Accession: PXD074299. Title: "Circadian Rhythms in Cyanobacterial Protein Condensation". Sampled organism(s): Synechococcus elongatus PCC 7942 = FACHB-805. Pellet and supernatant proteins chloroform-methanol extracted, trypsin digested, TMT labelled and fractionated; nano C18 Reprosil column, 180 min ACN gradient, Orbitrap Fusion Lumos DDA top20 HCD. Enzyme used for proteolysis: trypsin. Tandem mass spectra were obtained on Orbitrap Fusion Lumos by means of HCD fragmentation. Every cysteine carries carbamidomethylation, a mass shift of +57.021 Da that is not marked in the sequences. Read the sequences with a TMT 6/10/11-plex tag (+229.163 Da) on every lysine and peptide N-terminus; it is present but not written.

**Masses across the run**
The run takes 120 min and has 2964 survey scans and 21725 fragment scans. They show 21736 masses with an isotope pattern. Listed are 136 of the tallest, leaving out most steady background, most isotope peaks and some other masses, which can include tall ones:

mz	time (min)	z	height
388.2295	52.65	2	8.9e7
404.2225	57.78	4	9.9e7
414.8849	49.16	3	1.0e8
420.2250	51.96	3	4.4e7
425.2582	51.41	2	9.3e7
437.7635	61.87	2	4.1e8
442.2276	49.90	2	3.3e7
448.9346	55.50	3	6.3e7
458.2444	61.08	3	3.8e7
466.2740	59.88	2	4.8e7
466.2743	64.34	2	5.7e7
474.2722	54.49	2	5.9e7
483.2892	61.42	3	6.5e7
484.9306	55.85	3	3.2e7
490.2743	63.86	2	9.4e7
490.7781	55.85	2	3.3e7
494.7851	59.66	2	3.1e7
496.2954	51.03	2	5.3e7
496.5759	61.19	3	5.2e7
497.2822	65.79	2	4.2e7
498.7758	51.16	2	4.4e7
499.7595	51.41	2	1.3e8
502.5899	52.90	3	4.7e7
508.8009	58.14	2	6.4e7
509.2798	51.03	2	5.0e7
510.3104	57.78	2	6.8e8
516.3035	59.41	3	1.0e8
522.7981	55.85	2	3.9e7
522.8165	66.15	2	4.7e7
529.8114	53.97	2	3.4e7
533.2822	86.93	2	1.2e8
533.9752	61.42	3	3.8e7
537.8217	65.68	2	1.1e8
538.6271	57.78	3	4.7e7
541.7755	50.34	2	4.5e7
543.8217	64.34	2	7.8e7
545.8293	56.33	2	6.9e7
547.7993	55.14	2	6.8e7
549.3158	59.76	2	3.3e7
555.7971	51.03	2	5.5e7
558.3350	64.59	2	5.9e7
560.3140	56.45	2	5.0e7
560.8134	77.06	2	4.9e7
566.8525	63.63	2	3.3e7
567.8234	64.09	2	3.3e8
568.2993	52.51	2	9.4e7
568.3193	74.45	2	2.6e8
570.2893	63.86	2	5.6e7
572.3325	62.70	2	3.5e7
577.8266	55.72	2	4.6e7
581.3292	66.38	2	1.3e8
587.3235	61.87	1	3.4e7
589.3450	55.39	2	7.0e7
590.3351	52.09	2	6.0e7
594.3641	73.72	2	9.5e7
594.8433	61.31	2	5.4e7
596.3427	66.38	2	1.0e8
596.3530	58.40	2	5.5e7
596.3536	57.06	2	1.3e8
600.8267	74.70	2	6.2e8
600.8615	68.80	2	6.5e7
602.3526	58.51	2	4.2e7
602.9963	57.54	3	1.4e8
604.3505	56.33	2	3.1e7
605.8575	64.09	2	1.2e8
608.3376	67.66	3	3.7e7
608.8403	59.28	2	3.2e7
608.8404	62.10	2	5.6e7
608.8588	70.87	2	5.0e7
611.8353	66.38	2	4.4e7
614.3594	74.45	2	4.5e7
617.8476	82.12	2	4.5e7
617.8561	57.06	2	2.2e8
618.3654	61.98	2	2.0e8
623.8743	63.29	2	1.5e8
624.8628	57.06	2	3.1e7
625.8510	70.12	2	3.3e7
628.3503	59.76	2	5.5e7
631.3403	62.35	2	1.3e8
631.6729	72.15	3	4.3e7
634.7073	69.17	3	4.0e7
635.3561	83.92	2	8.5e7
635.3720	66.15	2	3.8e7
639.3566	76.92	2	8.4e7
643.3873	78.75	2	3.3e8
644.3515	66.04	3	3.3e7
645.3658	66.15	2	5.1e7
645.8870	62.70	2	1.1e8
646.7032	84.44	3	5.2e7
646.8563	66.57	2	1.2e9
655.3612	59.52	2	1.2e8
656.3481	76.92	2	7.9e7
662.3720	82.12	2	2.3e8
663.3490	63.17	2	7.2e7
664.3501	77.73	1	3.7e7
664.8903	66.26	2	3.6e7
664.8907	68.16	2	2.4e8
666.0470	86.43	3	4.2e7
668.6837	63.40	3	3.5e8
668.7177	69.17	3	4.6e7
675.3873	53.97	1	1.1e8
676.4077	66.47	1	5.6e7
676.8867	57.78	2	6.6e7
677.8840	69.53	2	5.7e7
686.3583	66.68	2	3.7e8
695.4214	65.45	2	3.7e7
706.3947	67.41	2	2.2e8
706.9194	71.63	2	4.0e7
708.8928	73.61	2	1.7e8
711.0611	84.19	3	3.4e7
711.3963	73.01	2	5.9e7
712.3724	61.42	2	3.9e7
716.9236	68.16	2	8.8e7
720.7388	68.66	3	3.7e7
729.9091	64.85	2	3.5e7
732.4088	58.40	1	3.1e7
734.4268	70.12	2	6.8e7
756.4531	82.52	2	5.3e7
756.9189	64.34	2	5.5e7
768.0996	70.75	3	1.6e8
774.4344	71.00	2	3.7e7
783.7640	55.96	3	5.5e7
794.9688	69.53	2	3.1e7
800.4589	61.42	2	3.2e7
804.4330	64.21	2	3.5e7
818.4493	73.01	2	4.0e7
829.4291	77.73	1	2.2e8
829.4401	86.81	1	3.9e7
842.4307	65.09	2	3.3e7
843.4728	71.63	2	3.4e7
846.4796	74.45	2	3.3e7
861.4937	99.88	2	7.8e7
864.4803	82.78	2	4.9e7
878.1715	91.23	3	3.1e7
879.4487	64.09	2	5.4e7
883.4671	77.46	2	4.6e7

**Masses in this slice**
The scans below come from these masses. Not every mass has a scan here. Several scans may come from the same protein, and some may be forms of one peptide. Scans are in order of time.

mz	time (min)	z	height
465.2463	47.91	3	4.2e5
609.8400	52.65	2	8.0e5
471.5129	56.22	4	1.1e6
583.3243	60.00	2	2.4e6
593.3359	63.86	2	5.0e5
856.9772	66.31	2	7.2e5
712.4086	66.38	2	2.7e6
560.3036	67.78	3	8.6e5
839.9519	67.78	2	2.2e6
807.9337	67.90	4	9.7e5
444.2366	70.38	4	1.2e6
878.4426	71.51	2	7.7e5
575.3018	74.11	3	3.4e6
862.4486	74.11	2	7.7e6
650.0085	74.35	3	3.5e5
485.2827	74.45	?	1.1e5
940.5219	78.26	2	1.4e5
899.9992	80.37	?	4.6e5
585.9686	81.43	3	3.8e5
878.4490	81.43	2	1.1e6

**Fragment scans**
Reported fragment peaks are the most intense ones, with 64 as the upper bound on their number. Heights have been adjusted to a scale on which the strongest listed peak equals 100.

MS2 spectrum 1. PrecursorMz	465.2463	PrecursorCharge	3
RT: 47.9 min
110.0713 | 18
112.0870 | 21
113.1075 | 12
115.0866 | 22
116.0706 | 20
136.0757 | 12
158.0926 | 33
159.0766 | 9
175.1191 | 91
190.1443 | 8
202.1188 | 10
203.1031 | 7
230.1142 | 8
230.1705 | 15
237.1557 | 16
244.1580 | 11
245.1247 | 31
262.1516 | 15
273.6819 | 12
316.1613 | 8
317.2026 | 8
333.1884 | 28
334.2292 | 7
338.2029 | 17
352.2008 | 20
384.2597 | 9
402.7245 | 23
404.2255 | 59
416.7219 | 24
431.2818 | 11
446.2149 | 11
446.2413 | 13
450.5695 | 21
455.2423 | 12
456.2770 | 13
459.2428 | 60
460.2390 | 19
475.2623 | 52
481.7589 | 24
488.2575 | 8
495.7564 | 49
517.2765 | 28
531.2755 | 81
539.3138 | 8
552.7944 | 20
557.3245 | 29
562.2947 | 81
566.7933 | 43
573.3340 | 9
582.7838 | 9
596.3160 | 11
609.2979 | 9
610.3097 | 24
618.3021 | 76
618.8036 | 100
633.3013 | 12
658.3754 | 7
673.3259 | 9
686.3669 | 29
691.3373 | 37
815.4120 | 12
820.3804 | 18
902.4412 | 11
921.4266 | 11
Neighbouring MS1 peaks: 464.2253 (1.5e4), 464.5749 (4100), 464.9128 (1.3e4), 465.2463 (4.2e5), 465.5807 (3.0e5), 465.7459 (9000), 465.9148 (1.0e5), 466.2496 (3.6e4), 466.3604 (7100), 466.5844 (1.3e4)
Fragment matches: 112.0870 = Imm-R-NH3, 158.0926 = y1-NH3+, 159.0766 = int(SA), 175.1191 = y1+, 230.1142 = int(SAA), 230.1705 = intact tag, 237.1557 = b2++, 245.1247 = y2-NH3+, 262.1516 = y2+, 316.1613 = y3-NH3+, 317.2026 = b1+, 333.1884 = y3+, 352.2008 = b4++, 404.2255 = y4+, 416.7219 = b5++, 456.2770 = b2-NH3+, 459.2428 = p-H2O+++, 460.2390 = b6++, 475.2623 = y5+, 495.7564 = b7++, 531.2755 = b8++, 557.3245 = b3-NH3+, 562.2947 = y6+, 566.7933 = b9++, 610.3097 = b10++, 673.3259 = y7-H2O+, 686.3669 = b4-NH3+, 691.3373 = y7+, 815.4120 = b5-NH3+, 820.3804 = y8+, 902.4412 = b6-NH3+, 921.4266 = y9+
Peptide call: SRTEESAAASR
ID confidence: confident, 99%
Protein: Ycf66-like protein (Synpcc7942_2015, Q31LM4)

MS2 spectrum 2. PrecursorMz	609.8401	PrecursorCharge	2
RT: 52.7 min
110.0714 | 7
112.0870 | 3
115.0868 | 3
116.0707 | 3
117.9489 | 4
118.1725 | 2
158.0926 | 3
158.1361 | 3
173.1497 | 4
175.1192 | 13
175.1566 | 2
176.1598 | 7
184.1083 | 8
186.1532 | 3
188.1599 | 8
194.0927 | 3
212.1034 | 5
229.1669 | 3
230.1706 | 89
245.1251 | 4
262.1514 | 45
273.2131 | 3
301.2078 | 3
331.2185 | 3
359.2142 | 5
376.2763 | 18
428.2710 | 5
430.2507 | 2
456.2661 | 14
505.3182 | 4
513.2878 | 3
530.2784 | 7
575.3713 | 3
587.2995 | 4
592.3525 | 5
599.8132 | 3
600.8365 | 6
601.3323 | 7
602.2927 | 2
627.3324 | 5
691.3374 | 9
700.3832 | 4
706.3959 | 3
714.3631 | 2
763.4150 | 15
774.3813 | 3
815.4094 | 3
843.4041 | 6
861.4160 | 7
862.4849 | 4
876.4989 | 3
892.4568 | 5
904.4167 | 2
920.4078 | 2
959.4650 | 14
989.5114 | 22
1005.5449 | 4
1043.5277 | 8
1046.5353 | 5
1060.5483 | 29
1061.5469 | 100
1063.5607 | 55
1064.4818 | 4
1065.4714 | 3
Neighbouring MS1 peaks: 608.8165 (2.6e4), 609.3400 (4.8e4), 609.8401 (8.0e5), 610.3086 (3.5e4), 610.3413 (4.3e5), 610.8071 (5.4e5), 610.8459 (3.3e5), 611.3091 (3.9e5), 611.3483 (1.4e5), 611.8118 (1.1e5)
Fragment matches: 230.1706 = intact tag, 376.2763 = y1+, 428.2710 = a2+, 456.2661 = b2+, 505.3182 = y2+, 513.2878 = b3+, 592.3525 = y3+, 600.8365 = p-H2O++, 601.3323 = p-NH3++, 627.3324 = b4+, 706.3959 = y4+, 714.3631 = b5+, 763.4150 = y5+, 815.4094 = a6+, 843.4041 = b6+, 892.4568 = y6+
Peptide call: PEGNSEK
ID confidence: confident, 99%
Protein: Ribosome hibernation promoting factor (hpf, Q31KN7)

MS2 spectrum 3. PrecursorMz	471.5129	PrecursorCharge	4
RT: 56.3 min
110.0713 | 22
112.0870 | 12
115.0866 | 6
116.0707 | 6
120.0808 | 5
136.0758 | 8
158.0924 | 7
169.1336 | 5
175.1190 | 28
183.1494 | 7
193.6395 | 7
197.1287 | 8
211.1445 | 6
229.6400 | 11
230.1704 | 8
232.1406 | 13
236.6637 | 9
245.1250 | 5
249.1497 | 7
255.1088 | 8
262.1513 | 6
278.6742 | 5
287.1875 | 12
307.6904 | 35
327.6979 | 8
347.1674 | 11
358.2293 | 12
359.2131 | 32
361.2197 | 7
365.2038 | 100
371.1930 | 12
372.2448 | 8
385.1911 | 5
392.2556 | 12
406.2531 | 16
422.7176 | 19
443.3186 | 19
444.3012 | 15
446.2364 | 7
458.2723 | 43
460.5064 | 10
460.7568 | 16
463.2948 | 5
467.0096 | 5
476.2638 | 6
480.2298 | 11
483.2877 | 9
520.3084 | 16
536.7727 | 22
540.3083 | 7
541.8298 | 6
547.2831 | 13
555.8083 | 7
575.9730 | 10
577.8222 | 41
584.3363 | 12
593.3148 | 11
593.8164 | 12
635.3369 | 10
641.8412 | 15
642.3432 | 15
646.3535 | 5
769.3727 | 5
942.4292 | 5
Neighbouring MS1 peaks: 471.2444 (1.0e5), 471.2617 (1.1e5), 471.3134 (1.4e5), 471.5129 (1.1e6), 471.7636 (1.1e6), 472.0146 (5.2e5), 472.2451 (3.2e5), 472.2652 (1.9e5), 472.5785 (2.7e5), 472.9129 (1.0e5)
Fragment matches: 112.0870 = Imm-R-NH3, 158.0924 = y1-NH3+, 169.1336 = int(PV-CO), 175.1190 = y1+, 183.1494 = int(PL-CO), 193.6395 = b1++, 197.1287 = int(PV), 211.1445 = int(PL), 229.6400 = y4++, 230.1704 = intact tag, 245.1250 = y2-NH3+, 262.1513 = y2+, 307.6904 = y5++, 361.2197 = y3+, 365.2038 = y6++, 406.2531 = b5++, 422.7176 = y7++, 458.2723 = y4+, 467.0096 = p-H2O++++, 480.2298 = y8++, 483.2877 = b2-NH3+, 520.3084 = b7++, 536.7727 = y9++, 577.8222 = b8++, 584.3363 = b3-NH3+, 593.3148 = y10++, 593.8164 = y10++ 13C, 635.3369 = b9++, 641.8412 = y11++, 642.3432 = y11++ 13C, 942.4292 = y8-NH3+
Peptide call: RNTPLIDDDRPVSR
ID confidence: confident, 99%
Protein: Ycf66-like protein (Synpcc7942_2015, Q31LM4)

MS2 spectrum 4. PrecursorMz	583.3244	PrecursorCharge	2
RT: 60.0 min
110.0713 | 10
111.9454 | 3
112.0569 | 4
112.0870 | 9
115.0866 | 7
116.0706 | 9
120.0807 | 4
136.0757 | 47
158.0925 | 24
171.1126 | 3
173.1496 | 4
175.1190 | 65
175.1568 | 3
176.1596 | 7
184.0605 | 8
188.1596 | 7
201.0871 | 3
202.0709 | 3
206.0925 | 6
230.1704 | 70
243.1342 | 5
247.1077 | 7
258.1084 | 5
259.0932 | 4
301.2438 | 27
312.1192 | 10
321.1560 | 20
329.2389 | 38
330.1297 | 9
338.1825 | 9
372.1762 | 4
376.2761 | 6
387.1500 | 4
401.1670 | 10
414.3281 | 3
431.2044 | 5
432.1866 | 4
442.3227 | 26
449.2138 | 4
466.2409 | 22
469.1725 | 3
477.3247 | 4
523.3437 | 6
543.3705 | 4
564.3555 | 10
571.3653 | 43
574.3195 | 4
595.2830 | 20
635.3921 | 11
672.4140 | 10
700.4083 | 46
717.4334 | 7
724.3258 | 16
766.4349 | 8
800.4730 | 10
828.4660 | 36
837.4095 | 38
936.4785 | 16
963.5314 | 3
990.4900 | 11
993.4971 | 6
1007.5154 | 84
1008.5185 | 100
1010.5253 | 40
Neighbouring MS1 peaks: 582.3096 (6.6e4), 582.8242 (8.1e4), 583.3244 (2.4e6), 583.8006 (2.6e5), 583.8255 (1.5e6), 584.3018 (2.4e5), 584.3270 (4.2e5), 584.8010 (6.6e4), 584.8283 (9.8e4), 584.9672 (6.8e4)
Fragment matches: 112.0870 = Imm-R-NH3, 136.0757 = Imm-Y, 158.0925 = y1-NH3+, 175.1190 = y1+, 230.1704 = intact tag, 243.1342 = int(IE), 258.1084 = int(EQ), 259.0932 = int(EE), 301.2438 = a1+, 321.1560 = y2-NH3+, 329.2389 = b1+, 338.1825 = y2+, 372.1762 = int(IEE), 387.1500 = int(EEQ), 414.3281 = a2+, 442.3227 = b2+, 449.2138 = y3-NH3+, 466.2409 = y3+, 543.3705 = a3+, 571.3653 = b3+, 574.3195 = p-H2O++, 595.2830 = y4+, 672.4140 = a4+, 700.4083 = b4+, 724.3258 = y5+, 800.4730 = a5+, 828.4660 = b5+, 837.4095 = y6+
Peptide call: VIEEQYR
ID confidence: confident, 99%
Protein: Cyclic nucleotide-binding domain (cNMP-BD) protein (Synpcc7942_1905, Q31LY4)

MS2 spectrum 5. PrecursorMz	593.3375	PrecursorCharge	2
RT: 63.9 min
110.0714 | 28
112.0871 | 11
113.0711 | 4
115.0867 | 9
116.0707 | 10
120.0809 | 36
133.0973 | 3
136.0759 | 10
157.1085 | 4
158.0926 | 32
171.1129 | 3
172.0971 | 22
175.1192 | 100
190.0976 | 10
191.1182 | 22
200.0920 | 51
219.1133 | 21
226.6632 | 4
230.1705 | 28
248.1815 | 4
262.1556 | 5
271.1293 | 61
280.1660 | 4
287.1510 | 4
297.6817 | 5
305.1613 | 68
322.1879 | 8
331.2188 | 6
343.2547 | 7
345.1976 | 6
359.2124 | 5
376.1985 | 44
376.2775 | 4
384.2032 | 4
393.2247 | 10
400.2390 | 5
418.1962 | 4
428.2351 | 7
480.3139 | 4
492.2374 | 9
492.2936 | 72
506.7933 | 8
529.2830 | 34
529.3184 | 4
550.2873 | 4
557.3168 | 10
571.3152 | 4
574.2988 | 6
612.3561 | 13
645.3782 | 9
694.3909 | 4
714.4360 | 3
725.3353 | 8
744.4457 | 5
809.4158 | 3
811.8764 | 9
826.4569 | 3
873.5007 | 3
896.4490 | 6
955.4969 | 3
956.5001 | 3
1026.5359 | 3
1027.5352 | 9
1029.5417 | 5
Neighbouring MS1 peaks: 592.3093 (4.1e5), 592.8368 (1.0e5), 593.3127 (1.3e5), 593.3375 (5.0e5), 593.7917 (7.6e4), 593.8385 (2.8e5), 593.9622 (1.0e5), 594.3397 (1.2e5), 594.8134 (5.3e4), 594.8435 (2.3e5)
Fragment matches: no assignments
Peptide call: unidentified

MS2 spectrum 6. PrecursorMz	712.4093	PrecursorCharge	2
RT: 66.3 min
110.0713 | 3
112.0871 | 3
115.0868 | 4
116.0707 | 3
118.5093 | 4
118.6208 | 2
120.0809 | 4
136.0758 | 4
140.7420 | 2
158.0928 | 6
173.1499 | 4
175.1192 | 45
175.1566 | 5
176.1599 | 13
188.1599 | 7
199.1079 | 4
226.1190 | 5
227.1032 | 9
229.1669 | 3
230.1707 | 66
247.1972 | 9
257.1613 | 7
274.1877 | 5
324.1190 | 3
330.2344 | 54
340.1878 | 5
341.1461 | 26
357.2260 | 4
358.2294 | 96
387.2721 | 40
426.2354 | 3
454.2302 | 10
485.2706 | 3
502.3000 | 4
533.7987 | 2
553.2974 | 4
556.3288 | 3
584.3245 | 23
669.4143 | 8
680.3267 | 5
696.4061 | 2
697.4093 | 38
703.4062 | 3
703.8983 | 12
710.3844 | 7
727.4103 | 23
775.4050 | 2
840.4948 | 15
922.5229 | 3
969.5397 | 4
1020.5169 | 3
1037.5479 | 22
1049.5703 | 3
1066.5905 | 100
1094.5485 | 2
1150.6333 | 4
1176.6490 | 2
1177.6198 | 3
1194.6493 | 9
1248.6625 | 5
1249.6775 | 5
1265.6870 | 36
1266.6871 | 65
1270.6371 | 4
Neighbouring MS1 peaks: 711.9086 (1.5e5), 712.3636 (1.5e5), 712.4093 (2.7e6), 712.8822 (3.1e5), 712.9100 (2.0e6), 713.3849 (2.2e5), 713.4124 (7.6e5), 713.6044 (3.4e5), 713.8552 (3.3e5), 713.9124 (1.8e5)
Fragment matches: 112.0871 = Imm-R-NH3, 158.0928 = y1-NH3+, 175.1192 = y1+, 199.1079 = int(PE-CO), 226.1190 = int(PQ), 227.1032 = int(PE), 230.1707 = intact tag, 257.1613 = y2-NH3+, 274.1877 = y2+, 330.2344 = a1+, 340.1878 = int(PEL), 341.1461 = int(PQD), 358.2294 = b1+, 387.2721 = y3+, 454.2302 = int(LPQD), 485.2706 = y8++, 502.3000 = y4+, 533.7987 = y9++, 553.2974 = int(PQDIV), 556.3288 = a3+, 584.3245 = b3+, 669.4143 = a4+, 680.3267 = int(PELPQD), 697.4093 = b4+, 703.4062 = p-H2O++, 703.8983 = p-NH3++, 710.3844 = y6-NH3+, 727.4103 = y6+, 840.4948 = y7+, 922.5229 = b6+, 969.5397 = y8+, 1020.5169 = b7-NH3+, 1037.5479 = b7+, 1049.5703 = y9-NH3+, 1066.5905 = y9+, 1150.6333 = b8+
Peptide call: QPELPQDIVR
ID confidence: confident, 99%
Protein: Ribosome hibernation promoting factor (hpf, Q31KN7)

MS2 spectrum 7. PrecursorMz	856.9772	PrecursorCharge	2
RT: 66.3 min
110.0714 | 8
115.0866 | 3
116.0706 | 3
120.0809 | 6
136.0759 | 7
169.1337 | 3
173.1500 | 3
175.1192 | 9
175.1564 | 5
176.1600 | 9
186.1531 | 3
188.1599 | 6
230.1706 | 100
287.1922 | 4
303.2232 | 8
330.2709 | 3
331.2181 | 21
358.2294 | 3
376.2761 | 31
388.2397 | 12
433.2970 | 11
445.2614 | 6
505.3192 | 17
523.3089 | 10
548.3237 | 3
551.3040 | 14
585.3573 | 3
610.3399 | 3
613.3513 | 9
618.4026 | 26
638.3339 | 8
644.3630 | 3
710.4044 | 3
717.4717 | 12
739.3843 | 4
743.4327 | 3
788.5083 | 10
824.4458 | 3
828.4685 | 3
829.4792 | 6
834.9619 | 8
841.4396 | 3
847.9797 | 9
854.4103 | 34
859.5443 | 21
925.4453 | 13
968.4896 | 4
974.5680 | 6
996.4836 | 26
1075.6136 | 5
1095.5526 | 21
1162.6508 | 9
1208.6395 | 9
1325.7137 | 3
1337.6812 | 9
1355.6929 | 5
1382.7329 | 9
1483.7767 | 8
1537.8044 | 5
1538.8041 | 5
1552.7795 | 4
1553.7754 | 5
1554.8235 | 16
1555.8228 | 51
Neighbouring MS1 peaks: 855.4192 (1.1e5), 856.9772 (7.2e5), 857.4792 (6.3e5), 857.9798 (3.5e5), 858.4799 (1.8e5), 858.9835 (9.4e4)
Fragment matches: 136.0759 = Imm-Y, 230.1706 = intact tag, 303.2232 = a1+, 331.2181 = b1+, 376.2761 = y1+, 388.2397 = b2+, 505.3192 = y2+, 523.3089 = a3+, 551.3040 = b3+, 610.3399 = a4+, 618.4026 = y3+, 638.3339 = b4+, 717.4717 = y4+, 739.3843 = b5+, 788.5083 = y5+, 847.9797 = p-H2O++, 854.4103 = b6+, 859.5443 = y6+, 925.4453 = b7+, 968.4896 = a8+, 974.5680 = y7+, 996.4836 = b8+, 1075.6136 = y8+, 1095.5526 = b9+, 1162.6508 = y9+, 1208.6395 = b10+, 1325.7137 = y10+, 1337.6812 = b11+, 1382.7329 = y11+
Peptide call: TGYSTDAAVLEK
ID confidence: confident, 99%
Protein: DNA polymerase I (polA, Q31RU3)

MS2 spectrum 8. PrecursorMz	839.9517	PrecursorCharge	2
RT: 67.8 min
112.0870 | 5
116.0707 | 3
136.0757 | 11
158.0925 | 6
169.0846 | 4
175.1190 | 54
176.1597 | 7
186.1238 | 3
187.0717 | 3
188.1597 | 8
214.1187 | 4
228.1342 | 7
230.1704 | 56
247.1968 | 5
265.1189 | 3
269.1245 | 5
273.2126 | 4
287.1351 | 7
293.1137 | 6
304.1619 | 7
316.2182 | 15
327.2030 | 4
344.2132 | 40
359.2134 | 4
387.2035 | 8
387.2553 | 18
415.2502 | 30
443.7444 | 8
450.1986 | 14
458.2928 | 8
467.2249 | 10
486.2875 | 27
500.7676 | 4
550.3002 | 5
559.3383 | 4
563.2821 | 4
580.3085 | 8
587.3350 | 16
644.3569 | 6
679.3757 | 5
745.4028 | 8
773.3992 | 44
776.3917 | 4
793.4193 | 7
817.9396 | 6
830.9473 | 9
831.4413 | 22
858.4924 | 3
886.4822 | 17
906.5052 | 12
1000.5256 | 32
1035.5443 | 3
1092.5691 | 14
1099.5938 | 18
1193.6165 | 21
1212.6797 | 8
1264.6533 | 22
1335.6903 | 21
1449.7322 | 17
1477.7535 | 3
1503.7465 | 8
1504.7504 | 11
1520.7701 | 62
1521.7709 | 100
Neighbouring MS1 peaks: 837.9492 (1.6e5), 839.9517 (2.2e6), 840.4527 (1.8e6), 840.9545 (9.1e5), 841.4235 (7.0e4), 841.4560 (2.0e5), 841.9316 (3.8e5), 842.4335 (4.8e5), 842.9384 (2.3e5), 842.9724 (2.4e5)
Fragment matches: 112.0870 = Imm-R-NH3, 136.0757 = Imm-Y, 158.0925 = y1-NH3+, 175.1190 = y1+, 186.1238 = int(NV-CO), 187.0717 = int(GE), 214.1187 = int(NV), 228.1342 = int(IN), 230.1704 = intact tag, 265.1189 = int(YE-CO), 287.1351 = y2-NH3+, 293.1137 = int(YE), 304.1619 = y2+, 316.2182 = a1+, 327.2030 = int(INV), 344.2132 = b1+, 387.2553 = a2+, 415.2502 = b2+, 450.1986 = y3-NH3+, 458.2928 = a3+, 467.2249 = y3+, 486.2875 = b3+, 559.3383 = a4+, 563.2821 = y4-NH3+, 580.3085 = y4+, 587.3350 = b4+, 644.3569 = b5+, 679.3757 = y5+, 745.4028 = a6+, 773.3992 = b6+, 776.3917 = y6-NH3+, 793.4193 = y6+, 830.9473 = p-H2O++, 831.4413 = p-NH3++, 858.4924 = a7+, 886.4822 = b7+, 906.5052 = y7+, 1000.5256 = b8+, 1035.5443 = y8+, 1092.5691 = y9+, 1099.5938 = b9+, 1193.6165 = y10+, 1212.6797 = b10+, 1264.6533 = y11+, 1335.6903 = y12+
Peptide call: NAATGEINVIYER
ID confidence: confident, 99%
Protein: Ribosome hibernation promoting factor (hpf, Q31KN7)

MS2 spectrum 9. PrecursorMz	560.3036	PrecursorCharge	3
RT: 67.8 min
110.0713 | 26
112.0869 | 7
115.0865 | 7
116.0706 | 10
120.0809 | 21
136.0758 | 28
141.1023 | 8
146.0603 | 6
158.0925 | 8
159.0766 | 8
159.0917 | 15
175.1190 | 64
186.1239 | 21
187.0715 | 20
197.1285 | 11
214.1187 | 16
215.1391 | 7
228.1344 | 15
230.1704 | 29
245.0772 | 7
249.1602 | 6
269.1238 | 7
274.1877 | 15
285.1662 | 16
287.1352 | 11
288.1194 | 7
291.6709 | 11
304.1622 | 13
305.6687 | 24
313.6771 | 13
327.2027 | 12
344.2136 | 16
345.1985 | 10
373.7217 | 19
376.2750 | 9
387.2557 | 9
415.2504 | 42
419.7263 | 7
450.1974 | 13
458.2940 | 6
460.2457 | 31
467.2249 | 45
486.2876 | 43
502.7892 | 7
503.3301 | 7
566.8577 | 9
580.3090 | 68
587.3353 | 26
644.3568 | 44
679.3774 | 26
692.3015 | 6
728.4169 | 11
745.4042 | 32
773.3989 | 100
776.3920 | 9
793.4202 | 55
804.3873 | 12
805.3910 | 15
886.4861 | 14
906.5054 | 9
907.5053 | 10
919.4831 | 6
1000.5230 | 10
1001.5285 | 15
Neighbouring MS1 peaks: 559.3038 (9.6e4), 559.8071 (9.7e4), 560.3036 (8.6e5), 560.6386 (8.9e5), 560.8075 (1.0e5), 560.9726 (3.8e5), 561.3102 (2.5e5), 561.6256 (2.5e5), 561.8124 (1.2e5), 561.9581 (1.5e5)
Same neutral mass as scan 8, in a different charge state and at about the same time. Shared peaks include scan 8's b8+, y1+, y2+, y3+, y4+, y5+, y6+ and y7+.
Fragment matches: 112.0869 = Imm-R-NH3, 136.0758 = Imm-Y, 158.0925 = y1-NH3+, 159.0766 = int(TG), 175.1190 = y1+, 186.1239 = int(NV-CO), 187.0715 = int(GE), 214.1187 = int(NV), 228.1344 = int(IN), 230.1704 = intact tag, 287.1352 = y2-NH3+, 288.1194 = int(TGE), 304.1622 = y2+, 327.2027 = int(INV), 344.2136 = b1+, 387.2557 = a2+, 415.2504 = b2+, 450.1974 = y3-NH3+, 458.2940 = a3+, 467.2249 = y3+, 486.2876 = b3+, 580.3090 = y4+, 587.3353 = b4+, 644.3568 = b5+, 679.3774 = y5+, 745.4042 = a6+, 773.3989 = b6+, 776.3920 = y6-NH3+, 793.4202 = y6+, 886.4861 = b7+, 906.5054 = y7+, 907.5053 = y7+ 13C, 1000.5230 = b8+
Peptide call: NAATGEINVIYER
ID confidence: confident, 99%
Protein: Ribosome hibernation promoting factor (hpf, Q31KN7)

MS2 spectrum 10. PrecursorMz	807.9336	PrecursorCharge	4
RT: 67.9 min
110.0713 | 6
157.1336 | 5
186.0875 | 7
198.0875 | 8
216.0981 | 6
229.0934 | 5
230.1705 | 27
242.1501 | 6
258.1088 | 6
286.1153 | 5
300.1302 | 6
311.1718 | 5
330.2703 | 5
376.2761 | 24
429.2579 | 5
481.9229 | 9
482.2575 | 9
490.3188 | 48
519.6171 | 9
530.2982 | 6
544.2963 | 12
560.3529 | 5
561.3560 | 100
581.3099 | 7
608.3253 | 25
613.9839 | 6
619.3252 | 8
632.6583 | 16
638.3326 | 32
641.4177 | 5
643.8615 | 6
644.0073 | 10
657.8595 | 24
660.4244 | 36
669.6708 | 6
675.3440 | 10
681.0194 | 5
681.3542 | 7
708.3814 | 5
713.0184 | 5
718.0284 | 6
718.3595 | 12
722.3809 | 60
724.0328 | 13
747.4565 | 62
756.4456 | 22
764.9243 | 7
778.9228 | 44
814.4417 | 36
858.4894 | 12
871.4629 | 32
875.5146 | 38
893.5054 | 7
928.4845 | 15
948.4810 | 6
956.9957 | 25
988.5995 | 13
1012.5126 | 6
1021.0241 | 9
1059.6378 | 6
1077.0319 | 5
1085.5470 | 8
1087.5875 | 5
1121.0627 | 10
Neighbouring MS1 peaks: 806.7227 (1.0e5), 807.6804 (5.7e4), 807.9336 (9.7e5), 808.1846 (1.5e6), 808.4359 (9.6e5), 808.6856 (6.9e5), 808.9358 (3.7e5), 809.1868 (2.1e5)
Fragment matches: 110.0713 = Imm-H, 186.0875 = int(AN), 198.0875 = int(QS-H2O), 216.0981 = int(QS), 229.0934 = int(NN), 230.1705 = intact tag, 242.1501 = int(LQ), 258.1088 = int(QE), 286.1153 = int(NNG), 300.1302 = int(ANN), 376.2761 = y1+, 481.9229 = b11+++, 482.2575 = b11+++ 13C, 490.3188 = y2+, 519.6171 = b12+++, 544.2963 = b8++, 561.3560 = y3+, 581.3099 = b14+++, 608.3253 = b9++, 619.3252 = b15+++, 638.3326 = b16+++, 641.4177 = b4+, 657.8595 = b10++, 660.4244 = y4+, 681.0194 = b17+++, 681.3542 = b17+++ 13C, 722.3809 = b11++, 724.0328 = b18+++, 747.4565 = y5+, 756.4456 = b5+, 778.9228 = b12++, 814.4417 = b13++, 858.4894 = y6-NH3+, 871.4629 = b14++, 875.5146 = y6+, 893.5054 = b6+, 928.4845 = b15++, 948.4810 = b16-NH3++, 956.9957 = b16++, 988.5995 = y7+, 1012.5126 = b17-NH3++, 1021.0241 = b17++, 1059.6378 = y8+, 1077.0319 = b18-NH3++, 1085.5470 = b18++, 1087.5875 = b8+, 1121.0627 = b19++
Peptide call: QALVDHGHQVELANNGQEALQSVANK
ID confidence: confident, 98%
Protein: CheY (cheY, Q79PF9)

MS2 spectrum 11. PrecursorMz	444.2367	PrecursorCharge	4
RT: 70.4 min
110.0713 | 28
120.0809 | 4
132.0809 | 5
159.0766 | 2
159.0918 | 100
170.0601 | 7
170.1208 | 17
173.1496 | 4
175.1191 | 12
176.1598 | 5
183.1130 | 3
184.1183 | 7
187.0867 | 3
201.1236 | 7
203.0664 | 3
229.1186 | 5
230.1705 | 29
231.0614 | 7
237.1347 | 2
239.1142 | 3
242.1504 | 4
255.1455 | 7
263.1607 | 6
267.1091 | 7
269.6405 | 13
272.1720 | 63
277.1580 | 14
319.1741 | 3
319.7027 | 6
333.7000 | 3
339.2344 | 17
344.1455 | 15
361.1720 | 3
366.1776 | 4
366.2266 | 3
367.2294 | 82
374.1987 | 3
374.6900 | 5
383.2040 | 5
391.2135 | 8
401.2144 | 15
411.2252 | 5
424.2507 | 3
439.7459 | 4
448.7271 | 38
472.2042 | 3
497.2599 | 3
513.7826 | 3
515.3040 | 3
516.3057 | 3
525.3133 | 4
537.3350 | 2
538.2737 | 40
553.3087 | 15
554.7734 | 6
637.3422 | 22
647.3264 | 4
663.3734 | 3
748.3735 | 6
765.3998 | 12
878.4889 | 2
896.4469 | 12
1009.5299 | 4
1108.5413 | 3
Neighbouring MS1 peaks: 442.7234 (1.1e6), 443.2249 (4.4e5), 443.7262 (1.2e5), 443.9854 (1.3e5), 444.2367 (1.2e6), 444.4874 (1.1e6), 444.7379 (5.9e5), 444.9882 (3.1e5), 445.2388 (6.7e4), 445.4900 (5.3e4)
Fragment matches: 110.0713 = Imm-H, 159.0918 = Imm-W, 175.1191 = y1+, 184.1183 = b1++, 201.1236 = int(LD-CO), 203.0664 = int(DD-CO), 229.1186 = int(LD), 230.1705 = intact tag, 231.0614 = int(DD), 237.1347 = int(VH), 239.1142 = int(HE-CO), 242.1504 = int(LQ), 255.1455 = y2-NH3+, 267.1091 = int(HE), 269.6405 = y4++, 272.1720 = y2+, 277.1580 = b2++, 319.1741 = y5++, 333.7000 = b3++, 339.2344 = a1+, 344.1455 = int(LDD), 366.1776 = int(VHE), 367.2294 = b1+, 374.1987 = y6-H2O++, 374.6900 = y6-NH3++, 383.2040 = y6++, 391.2135 = b4++, 401.2144 = y3+, 439.7459 = y7++, 448.7271 = b5++, 472.2042 = int(DDLQ), 497.2599 = y8++, 525.3133 = a2+, 538.2737 = y4+, 553.3087 = b2+, 554.7734 = y9++, 637.3422 = y5+, 748.3735 = y6-NH3+, 765.3998 = y6+, 878.4889 = y7+, 896.4469 = b5+, 1009.5299 = b6+, 1108.5413 = y9+
Peptide call: HWLDDLQVHEPR
ID confidence: confident, 99%
Protein: Mo-dependent nitrogenase C-terminal domain-containing protein (Synpcc7942_1141, Q31P48)

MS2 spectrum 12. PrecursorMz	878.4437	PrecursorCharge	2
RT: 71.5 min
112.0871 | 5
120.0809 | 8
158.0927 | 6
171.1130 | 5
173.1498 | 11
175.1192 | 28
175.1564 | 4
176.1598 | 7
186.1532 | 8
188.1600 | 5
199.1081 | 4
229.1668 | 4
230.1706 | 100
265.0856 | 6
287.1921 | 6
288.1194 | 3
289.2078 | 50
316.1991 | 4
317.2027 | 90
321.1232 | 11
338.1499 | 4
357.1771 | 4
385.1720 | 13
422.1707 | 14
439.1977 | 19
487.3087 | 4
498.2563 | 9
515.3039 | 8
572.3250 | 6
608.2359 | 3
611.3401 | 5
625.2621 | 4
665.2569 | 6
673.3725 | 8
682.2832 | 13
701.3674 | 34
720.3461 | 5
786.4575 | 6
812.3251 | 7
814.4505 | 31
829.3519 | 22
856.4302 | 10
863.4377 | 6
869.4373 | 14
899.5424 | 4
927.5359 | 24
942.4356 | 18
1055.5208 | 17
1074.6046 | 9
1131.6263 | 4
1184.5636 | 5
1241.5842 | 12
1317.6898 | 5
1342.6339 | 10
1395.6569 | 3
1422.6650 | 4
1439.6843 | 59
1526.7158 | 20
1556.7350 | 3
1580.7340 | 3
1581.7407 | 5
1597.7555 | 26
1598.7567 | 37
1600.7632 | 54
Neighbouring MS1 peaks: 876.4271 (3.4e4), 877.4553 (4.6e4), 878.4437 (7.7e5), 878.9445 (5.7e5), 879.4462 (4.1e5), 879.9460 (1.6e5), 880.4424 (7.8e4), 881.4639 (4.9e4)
Fragment matches: 112.0871 = Imm-R-NH3, 120.0809 = Imm-F, 158.0927 = y1-NH3+, 171.1130 = int(PT-CO), 175.1192 = y1+, 199.1081 = int(PT), 230.1706 = intact tag, 265.0856 = int(TM(diox)), 288.1194 = int(TGE), 289.2078 = a1+, 317.2027 = b1+, 321.1232 = y2-NH3+, 338.1499 = y2+, 385.1720 = int(PTGE), 422.1707 = y3-NH3+, 439.1977 = y3+, 487.3087 = a3+, 498.2563 = int(PTGEI), 515.3039 = b3+, 572.3250 = b4+, 608.2359 = y5-NH3+, 611.3401 = int(PTGEII), 625.2621 = y5+, 665.2569 = y6-NH3+, 673.3725 = a5+, 682.2832 = y6+, 701.3674 = b5+, 720.3461 = y13++, 786.4575 = a6+, 812.3251 = y7-NH3+, 814.4505 = b6+, 829.3519 = y7+, 869.4373 = p-H2O++, 899.5424 = a7+, 927.5359 = b7+, 942.4356 = y8+, 1055.5208 = y9+, 1074.6046 = b8+, 1131.6263 = b9+, 1184.5636 = y10+, 1241.5842 = y11+, 1317.6898 = b11+, 1342.6339 = y12+, 1422.6650 = y13-NH3+, 1439.6843 = y13+
Peptide call: SPTGEIIFGGETM(diox)R
ID confidence: fairly confident, 90%
Protein: Photosystem II CP43 reaction center protein (psbC, P11004)

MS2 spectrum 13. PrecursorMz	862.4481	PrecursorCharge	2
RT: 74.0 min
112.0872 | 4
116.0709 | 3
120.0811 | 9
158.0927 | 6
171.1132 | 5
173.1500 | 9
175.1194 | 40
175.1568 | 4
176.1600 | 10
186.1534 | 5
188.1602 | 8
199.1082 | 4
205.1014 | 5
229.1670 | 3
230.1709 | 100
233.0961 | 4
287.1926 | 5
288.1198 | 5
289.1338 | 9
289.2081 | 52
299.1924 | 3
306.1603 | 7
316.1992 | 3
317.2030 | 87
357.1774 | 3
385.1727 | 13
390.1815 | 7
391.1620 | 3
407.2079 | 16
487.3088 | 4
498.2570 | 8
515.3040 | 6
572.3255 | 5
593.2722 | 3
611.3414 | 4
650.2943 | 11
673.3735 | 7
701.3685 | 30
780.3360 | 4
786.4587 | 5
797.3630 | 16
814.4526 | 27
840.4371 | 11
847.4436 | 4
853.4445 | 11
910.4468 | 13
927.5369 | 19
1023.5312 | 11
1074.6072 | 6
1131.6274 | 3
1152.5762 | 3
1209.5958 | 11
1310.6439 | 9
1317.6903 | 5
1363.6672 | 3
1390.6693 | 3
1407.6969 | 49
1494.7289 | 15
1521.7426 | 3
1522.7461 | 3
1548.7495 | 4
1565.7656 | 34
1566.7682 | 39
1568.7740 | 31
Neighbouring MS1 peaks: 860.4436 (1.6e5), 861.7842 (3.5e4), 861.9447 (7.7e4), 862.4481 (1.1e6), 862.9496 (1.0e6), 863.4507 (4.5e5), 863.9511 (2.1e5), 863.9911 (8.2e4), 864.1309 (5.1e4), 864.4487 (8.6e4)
Relative to scan 12, this peptide measures about 31.99 Da lighter. The peaks in common include that scan's b4+, b5+, b6+, b7+, b8+, b9+, b11+ and y1+. Moved by the same mass: that scan's y2+ to 306.1603, y3+ to 407.2079, y5+ to 593.2722, y6+ to 650.2943, y7+ to 797.3630.
Fragment matches: 112.0872 = Imm-R-NH3, 120.0811 = Imm-F, 158.0927 = y1-NH3+, 171.1132 = int(PT-CO), 175.1194 = y1+, 199.1082 = int(PT), 205.1014 = int(FG), 230.1709 = intact tag, 233.0961 = int(TM), 288.1198 = int(TGE), 289.1338 = y2-NH3+, 289.2081 = a1+, 306.1603 = y2+, 317.2030 = b1+, 385.1727 = int(PTGE), 390.1815 = y3-NH3+, 391.1620 = int(FGGE), 407.2079 = y3+, 487.3088 = a3+, 498.2570 = int(PTGEI), 515.3040 = b3+, 572.3255 = b4+, 593.2722 = y5+, 611.3414 = int(PTGEII), 650.2943 = y6+, 673.3735 = a5+, 701.3685 = b5+, 780.3360 = y7-NH3+, 786.4587 = a6+, 797.3630 = y7+, 814.4526 = b6+, 853.4445 = p-H2O++, 910.4468 = y8+, 927.5369 = b7+, 1023.5312 = y9+, 1074.6072 = b8+, 1131.6274 = b9+, 1152.5762 = y10+, 1209.5958 = y11+, 1310.6439 = y12+, 1317.6903 = b11+, 1390.6693 = y13-NH3+, 1407.6969 = y13+
Peptide call: SPTGEIIFGGETMR
ID confidence: confident, 99%
Protein: Photosystem II CP43 reaction center protein (psbC, P11004)

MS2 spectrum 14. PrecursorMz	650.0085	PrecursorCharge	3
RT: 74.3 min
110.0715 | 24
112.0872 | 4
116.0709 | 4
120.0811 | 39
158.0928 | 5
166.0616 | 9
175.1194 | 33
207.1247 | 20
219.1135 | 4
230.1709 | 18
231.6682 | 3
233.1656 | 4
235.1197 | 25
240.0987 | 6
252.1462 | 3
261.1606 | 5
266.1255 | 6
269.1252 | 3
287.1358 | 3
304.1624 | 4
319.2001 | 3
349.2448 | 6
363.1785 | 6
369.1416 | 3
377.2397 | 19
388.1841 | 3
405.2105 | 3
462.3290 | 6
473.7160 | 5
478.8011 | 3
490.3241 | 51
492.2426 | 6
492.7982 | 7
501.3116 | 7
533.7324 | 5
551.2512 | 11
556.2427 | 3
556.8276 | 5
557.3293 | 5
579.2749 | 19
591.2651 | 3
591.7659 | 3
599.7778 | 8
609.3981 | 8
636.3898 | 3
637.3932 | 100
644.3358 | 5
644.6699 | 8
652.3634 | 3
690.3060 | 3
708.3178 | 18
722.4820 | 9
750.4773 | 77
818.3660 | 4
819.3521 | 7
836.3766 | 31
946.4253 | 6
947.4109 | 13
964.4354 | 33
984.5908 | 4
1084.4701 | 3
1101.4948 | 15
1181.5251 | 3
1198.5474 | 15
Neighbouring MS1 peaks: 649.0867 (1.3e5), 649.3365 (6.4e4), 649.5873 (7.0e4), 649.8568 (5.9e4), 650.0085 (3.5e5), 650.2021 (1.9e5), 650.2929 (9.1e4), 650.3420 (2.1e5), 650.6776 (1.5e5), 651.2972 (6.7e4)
Fragment matches: 110.0715 = Imm-H, 112.0872 = Imm-R-NH3, 120.0811 = Imm-F, 158.0928 = y1-NH3+, 175.1194 = y1+, 207.1247 = int(PH-CO), 230.1709 = intact tag, 233.1656 = int(IF-CO), 235.1197 = int(PH), 261.1606 = int(IF), 266.1255 = int(HQ), 287.1358 = y2-NH3+, 304.1624 = y2+, 349.2448 = a1+, 363.1785 = int(PHQ), 377.2397 = b1+, 388.1841 = y3-NH3+, 405.2105 = y3+, 462.3290 = a2+, 473.7160 = y8-H2O++, 490.3241 = b2+, 492.2426 = y4+, 492.7982 = b6++, 551.2512 = y9++, 556.8276 = b7++, 557.3293 = b7++ 13C, 579.2749 = y5+, 591.2651 = y10-NH3++, 591.7659 = y10-NH3++ 13C, 599.7778 = y10++, 609.3981 = a3+, 637.3932 = b3+, 644.3358 = p-NH3+++, 644.6699 = p-NH3+++ 13C, 690.3060 = y6-H2O+, 708.3178 = y6+, 722.4820 = a4+, 750.4773 = b4+, 818.3660 = y7-H2O+, 819.3521 = y7-NH3+, 836.3766 = y7+, 946.4253 = y8-H2O+, 947.4109 = y8-NH3+, 964.4354 = y8+, 984.5908 = b6+, 1084.4701 = y9-NH3+, 1101.4948 = y9+, 1181.5251 = y10-NH3+, 1198.5474 = y10+
Peptide call: FIFLPHQQESSTER
ID confidence: confident, 99%
Protein: Multicomponent Na+:H+ antiporter subunit D (Synpcc7942_1473, Q31N66)

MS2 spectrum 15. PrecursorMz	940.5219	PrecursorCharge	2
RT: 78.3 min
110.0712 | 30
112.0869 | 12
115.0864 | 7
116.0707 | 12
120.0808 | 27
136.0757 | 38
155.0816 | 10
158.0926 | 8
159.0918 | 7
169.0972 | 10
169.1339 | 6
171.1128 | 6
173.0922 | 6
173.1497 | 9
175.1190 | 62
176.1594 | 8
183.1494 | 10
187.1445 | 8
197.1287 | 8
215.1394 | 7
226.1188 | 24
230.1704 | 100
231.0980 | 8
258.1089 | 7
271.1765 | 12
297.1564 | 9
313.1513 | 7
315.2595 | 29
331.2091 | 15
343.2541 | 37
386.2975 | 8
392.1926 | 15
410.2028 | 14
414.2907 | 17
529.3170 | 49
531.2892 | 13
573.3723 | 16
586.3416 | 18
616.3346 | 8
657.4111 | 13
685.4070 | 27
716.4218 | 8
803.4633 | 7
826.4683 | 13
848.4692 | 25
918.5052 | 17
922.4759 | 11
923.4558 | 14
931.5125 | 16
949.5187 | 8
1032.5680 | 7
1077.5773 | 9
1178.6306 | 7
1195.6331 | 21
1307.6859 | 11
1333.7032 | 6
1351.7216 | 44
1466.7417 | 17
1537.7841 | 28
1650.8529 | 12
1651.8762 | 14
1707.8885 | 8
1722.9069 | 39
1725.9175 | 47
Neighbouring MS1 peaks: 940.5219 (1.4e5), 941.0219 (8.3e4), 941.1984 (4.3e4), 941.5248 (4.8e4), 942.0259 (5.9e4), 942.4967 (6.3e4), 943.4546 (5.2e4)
Fragment matches: 112.0869 = Imm-R-NH3, 136.0757 = Imm-Y, 155.0816 = int(AT-H2O), 158.0926 = y1-NH3+, 173.0922 = int(AT), 175.1190 = y1+, 187.1445 = int(TL-CO), 197.1287 = int(TL-H2O), 215.1394 = int(TL), 230.1704 = intact tag, 231.0980 = int(TE), 271.1765 = y2-NH3+, 315.2595 = a1+, 343.2541 = b1+, 386.2975 = a2+, 414.2907 = b2+, 529.3170 = b3+, 573.3723 = y5+, 586.3416 = b4+, 657.4111 = a5+, 685.4070 = b5+, 803.4633 = y7+, 848.4692 = b6+, 931.5125 = y8+, 949.5187 = b7+, 1032.5680 = y9+, 1077.5773 = b8+, 1178.6306 = b9+, 1195.6331 = y10+, 1333.7032 = y12-H2O+, 1351.7216 = y12+, 1466.7417 = y13+, 1537.7841 = y14+
Peptide call: LADGVYTQTEATLLR
ID confidence: confident, 99%
Protein: Mo-dependent nitrogenase C-terminal domain-containing protein (Synpcc7942_1141, Q31P48)

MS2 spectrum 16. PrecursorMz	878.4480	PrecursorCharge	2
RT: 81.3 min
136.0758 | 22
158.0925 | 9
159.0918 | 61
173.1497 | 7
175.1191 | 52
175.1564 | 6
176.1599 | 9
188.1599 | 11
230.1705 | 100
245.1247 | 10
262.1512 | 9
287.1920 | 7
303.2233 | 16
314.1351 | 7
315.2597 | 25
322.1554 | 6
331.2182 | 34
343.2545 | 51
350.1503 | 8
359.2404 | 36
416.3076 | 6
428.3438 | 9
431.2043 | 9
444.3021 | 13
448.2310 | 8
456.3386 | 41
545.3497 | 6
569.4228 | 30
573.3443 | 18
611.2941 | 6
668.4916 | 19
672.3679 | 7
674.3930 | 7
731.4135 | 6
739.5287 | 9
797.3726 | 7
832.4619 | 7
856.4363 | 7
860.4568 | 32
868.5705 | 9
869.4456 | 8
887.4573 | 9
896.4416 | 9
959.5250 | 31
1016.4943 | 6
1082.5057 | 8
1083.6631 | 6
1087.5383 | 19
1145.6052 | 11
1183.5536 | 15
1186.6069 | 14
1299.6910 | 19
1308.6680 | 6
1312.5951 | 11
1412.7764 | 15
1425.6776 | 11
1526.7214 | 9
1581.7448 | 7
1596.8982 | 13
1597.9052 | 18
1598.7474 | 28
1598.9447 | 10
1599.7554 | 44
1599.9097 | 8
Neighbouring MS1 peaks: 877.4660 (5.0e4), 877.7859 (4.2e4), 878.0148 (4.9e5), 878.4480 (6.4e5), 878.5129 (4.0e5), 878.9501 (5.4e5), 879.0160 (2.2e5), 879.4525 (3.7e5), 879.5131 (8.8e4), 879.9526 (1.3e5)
Fragment matches: 136.0758 = Imm-Y, 158.0925 = y1-NH3+, 159.0918 = Imm-W, 175.1191 = y1+, 230.1705 = intact tag, 245.1247 = y2-NH3+, 262.1512 = y2+, 303.2233 = a1+, 322.1554 = int(WY-CO), 331.2182 = b1+, 350.1503 = int(WY), 416.3076 = a2+, 431.2043 = y3-NH3+, 444.3021 = b2+, 448.2310 = y3+, 545.3497 = a3+, 573.3443 = b3+, 611.2941 = y4+, 674.3930 = b4+, 731.4135 = b5+, 797.3726 = y5+, 832.4619 = a6+, 860.4568 = b6+, 869.4456 = p-H2O++, 896.4416 = y6+, 959.5250 = b7+, 1082.5057 = y8+, 1145.6052 = b8+, 1183.5536 = y9+, 1308.6680 = b9+, 1312.5951 = y10+, 1425.6776 = y11+
Peptide call: TLETGEVWYWSR
ID confidence: confident, 99%
Protein: Histidine biosynthesis bifunctional protein HisIE (hisI, Q31LP4)

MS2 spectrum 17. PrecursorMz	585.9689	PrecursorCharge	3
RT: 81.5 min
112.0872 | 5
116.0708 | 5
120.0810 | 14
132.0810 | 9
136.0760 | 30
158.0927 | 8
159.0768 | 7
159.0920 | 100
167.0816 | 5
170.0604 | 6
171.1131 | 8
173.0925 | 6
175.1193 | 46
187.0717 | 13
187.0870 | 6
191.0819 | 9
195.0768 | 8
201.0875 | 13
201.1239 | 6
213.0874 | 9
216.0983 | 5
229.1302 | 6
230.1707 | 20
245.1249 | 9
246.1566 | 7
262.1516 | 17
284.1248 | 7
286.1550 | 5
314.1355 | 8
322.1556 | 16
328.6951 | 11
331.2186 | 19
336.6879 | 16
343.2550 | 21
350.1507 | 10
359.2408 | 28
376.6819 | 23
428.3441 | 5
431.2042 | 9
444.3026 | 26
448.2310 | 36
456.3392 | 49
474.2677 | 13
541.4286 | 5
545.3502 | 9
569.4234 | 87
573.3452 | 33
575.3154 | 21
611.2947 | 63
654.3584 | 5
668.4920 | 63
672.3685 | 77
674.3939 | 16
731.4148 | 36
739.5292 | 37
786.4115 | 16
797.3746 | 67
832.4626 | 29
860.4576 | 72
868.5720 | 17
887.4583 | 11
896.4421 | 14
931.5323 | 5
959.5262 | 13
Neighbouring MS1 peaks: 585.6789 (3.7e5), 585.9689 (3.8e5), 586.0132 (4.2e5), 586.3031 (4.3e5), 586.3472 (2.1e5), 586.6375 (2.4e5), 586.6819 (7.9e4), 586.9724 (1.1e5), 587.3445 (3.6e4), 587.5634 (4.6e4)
The same neutral mass as scan 16, in a different charge state and at about the same time. Recurring here: that scan's b6+, b7+, y1+, y2+, y3+, y4+, y5+ and y6+.
Fragment matches: 112.0872 = Imm-R-NH3, 136.0760 = Imm-Y, 158.0927 = y1-NH3+, 159.0768 = int(TG), 159.0920 = Imm-W, 175.1193 = y1+, 187.0717 = int(GE), 230.1707 = intact tag, 245.1249 = y2-NH3+, 262.1516 = y2+, 286.1550 = int(VW), 322.1556 = int(WY-CO), 331.2186 = b1+, 350.1507 = int(WY), 431.2042 = y3-NH3+, 444.3026 = b2+, 448.2310 = y3+, 545.3502 = a3+, 573.3452 = b3+, 611.2947 = y4+, 674.3939 = b4+, 731.4148 = b5+, 797.3746 = y5+, 832.4626 = a6+, 860.4576 = b6+, 896.4421 = y6+, 931.5323 = a7+, 959.5262 = b7+
Peptide call: TLETGEVWYWSR
ID confidence: confident, 99%
Protein: Histidine biosynthesis bifunctional protein HisIE (hisI, Q31LP4)

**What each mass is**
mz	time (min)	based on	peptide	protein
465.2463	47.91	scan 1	SRTEESAAASR	Ycf66-like protein (Q31LM4)
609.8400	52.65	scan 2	PEGNSEK	hpf
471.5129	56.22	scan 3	RNTPLIDDDRPVSR	Ycf66-like protein (Q31LM4)
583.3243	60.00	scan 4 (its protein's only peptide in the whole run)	VIEEQYR	Cyclic nucleotide-binding domain (cNMP-BD) protein (Q31LY4) (rests on one peptide)
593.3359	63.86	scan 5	unlabelled	-
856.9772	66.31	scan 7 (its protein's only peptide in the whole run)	TGYSTDAAVLEK	polA (rests on one peptide)
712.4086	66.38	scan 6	QPELPQDIVR	hpf
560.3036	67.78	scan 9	NAATGEINVIYER	hpf
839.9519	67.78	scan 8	NAATGEINVIYER	hpf
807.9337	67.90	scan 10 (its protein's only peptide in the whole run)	QALVDHGHQVELANNGQEALQSVANK	cheY (rests on one peptide)
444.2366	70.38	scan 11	HWLDDLQVHEPR	Mo-dependent nitrogenase C-terminal domain-containing protein (Q31P48)
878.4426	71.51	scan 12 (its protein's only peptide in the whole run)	SPTGEIIFGGETM(diox)R	psbC (rests on one peptide)
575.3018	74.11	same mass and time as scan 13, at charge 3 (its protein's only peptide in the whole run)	SPTGEIIFGGETMR	psbC (rests on one peptide)
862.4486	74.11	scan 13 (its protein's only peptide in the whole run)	SPTGEIIFGGETMR	psbC (rests on one peptide)
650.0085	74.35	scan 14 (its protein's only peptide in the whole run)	FIFLPHQQESSTER	Multicomponent Na+:H+ antiporter subunit D (Q31N66) (rests on one peptide)
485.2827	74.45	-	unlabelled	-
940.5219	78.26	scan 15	LADGVYTQTEATLLR	Mo-dependent nitrogenase C-terminal domain-containing protein (Q31P48)
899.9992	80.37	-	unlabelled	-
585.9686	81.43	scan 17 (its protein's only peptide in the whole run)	TLETGEVWYWSR	hisI (rests on one peptide)
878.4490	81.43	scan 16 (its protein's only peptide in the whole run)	TLETGEVWYWSR	hisI (rests on one peptide)

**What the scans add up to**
- Scans 1 and 3: 2 peptides of Ycf66-like protein (Synpcc7942_2015, Q31LM4). These scans cover residues 94-107 and 225-235 of its 277 residues.
- Scans 2, 6, 8 and 9: 3 peptides of Ribosome hibernation promoting factor (hpf, Q31KN7). These scans cover residues 128-137, 167-179 and 191-197 of its 207 residues.
- Scans 11 and 15: 2 peptides of Mo-dependent nitrogenase C-terminal domain-containing protein (Synpcc7942_1141, Q31P48). These scans cover residues 83-97 and 140-151 of its 228 residues.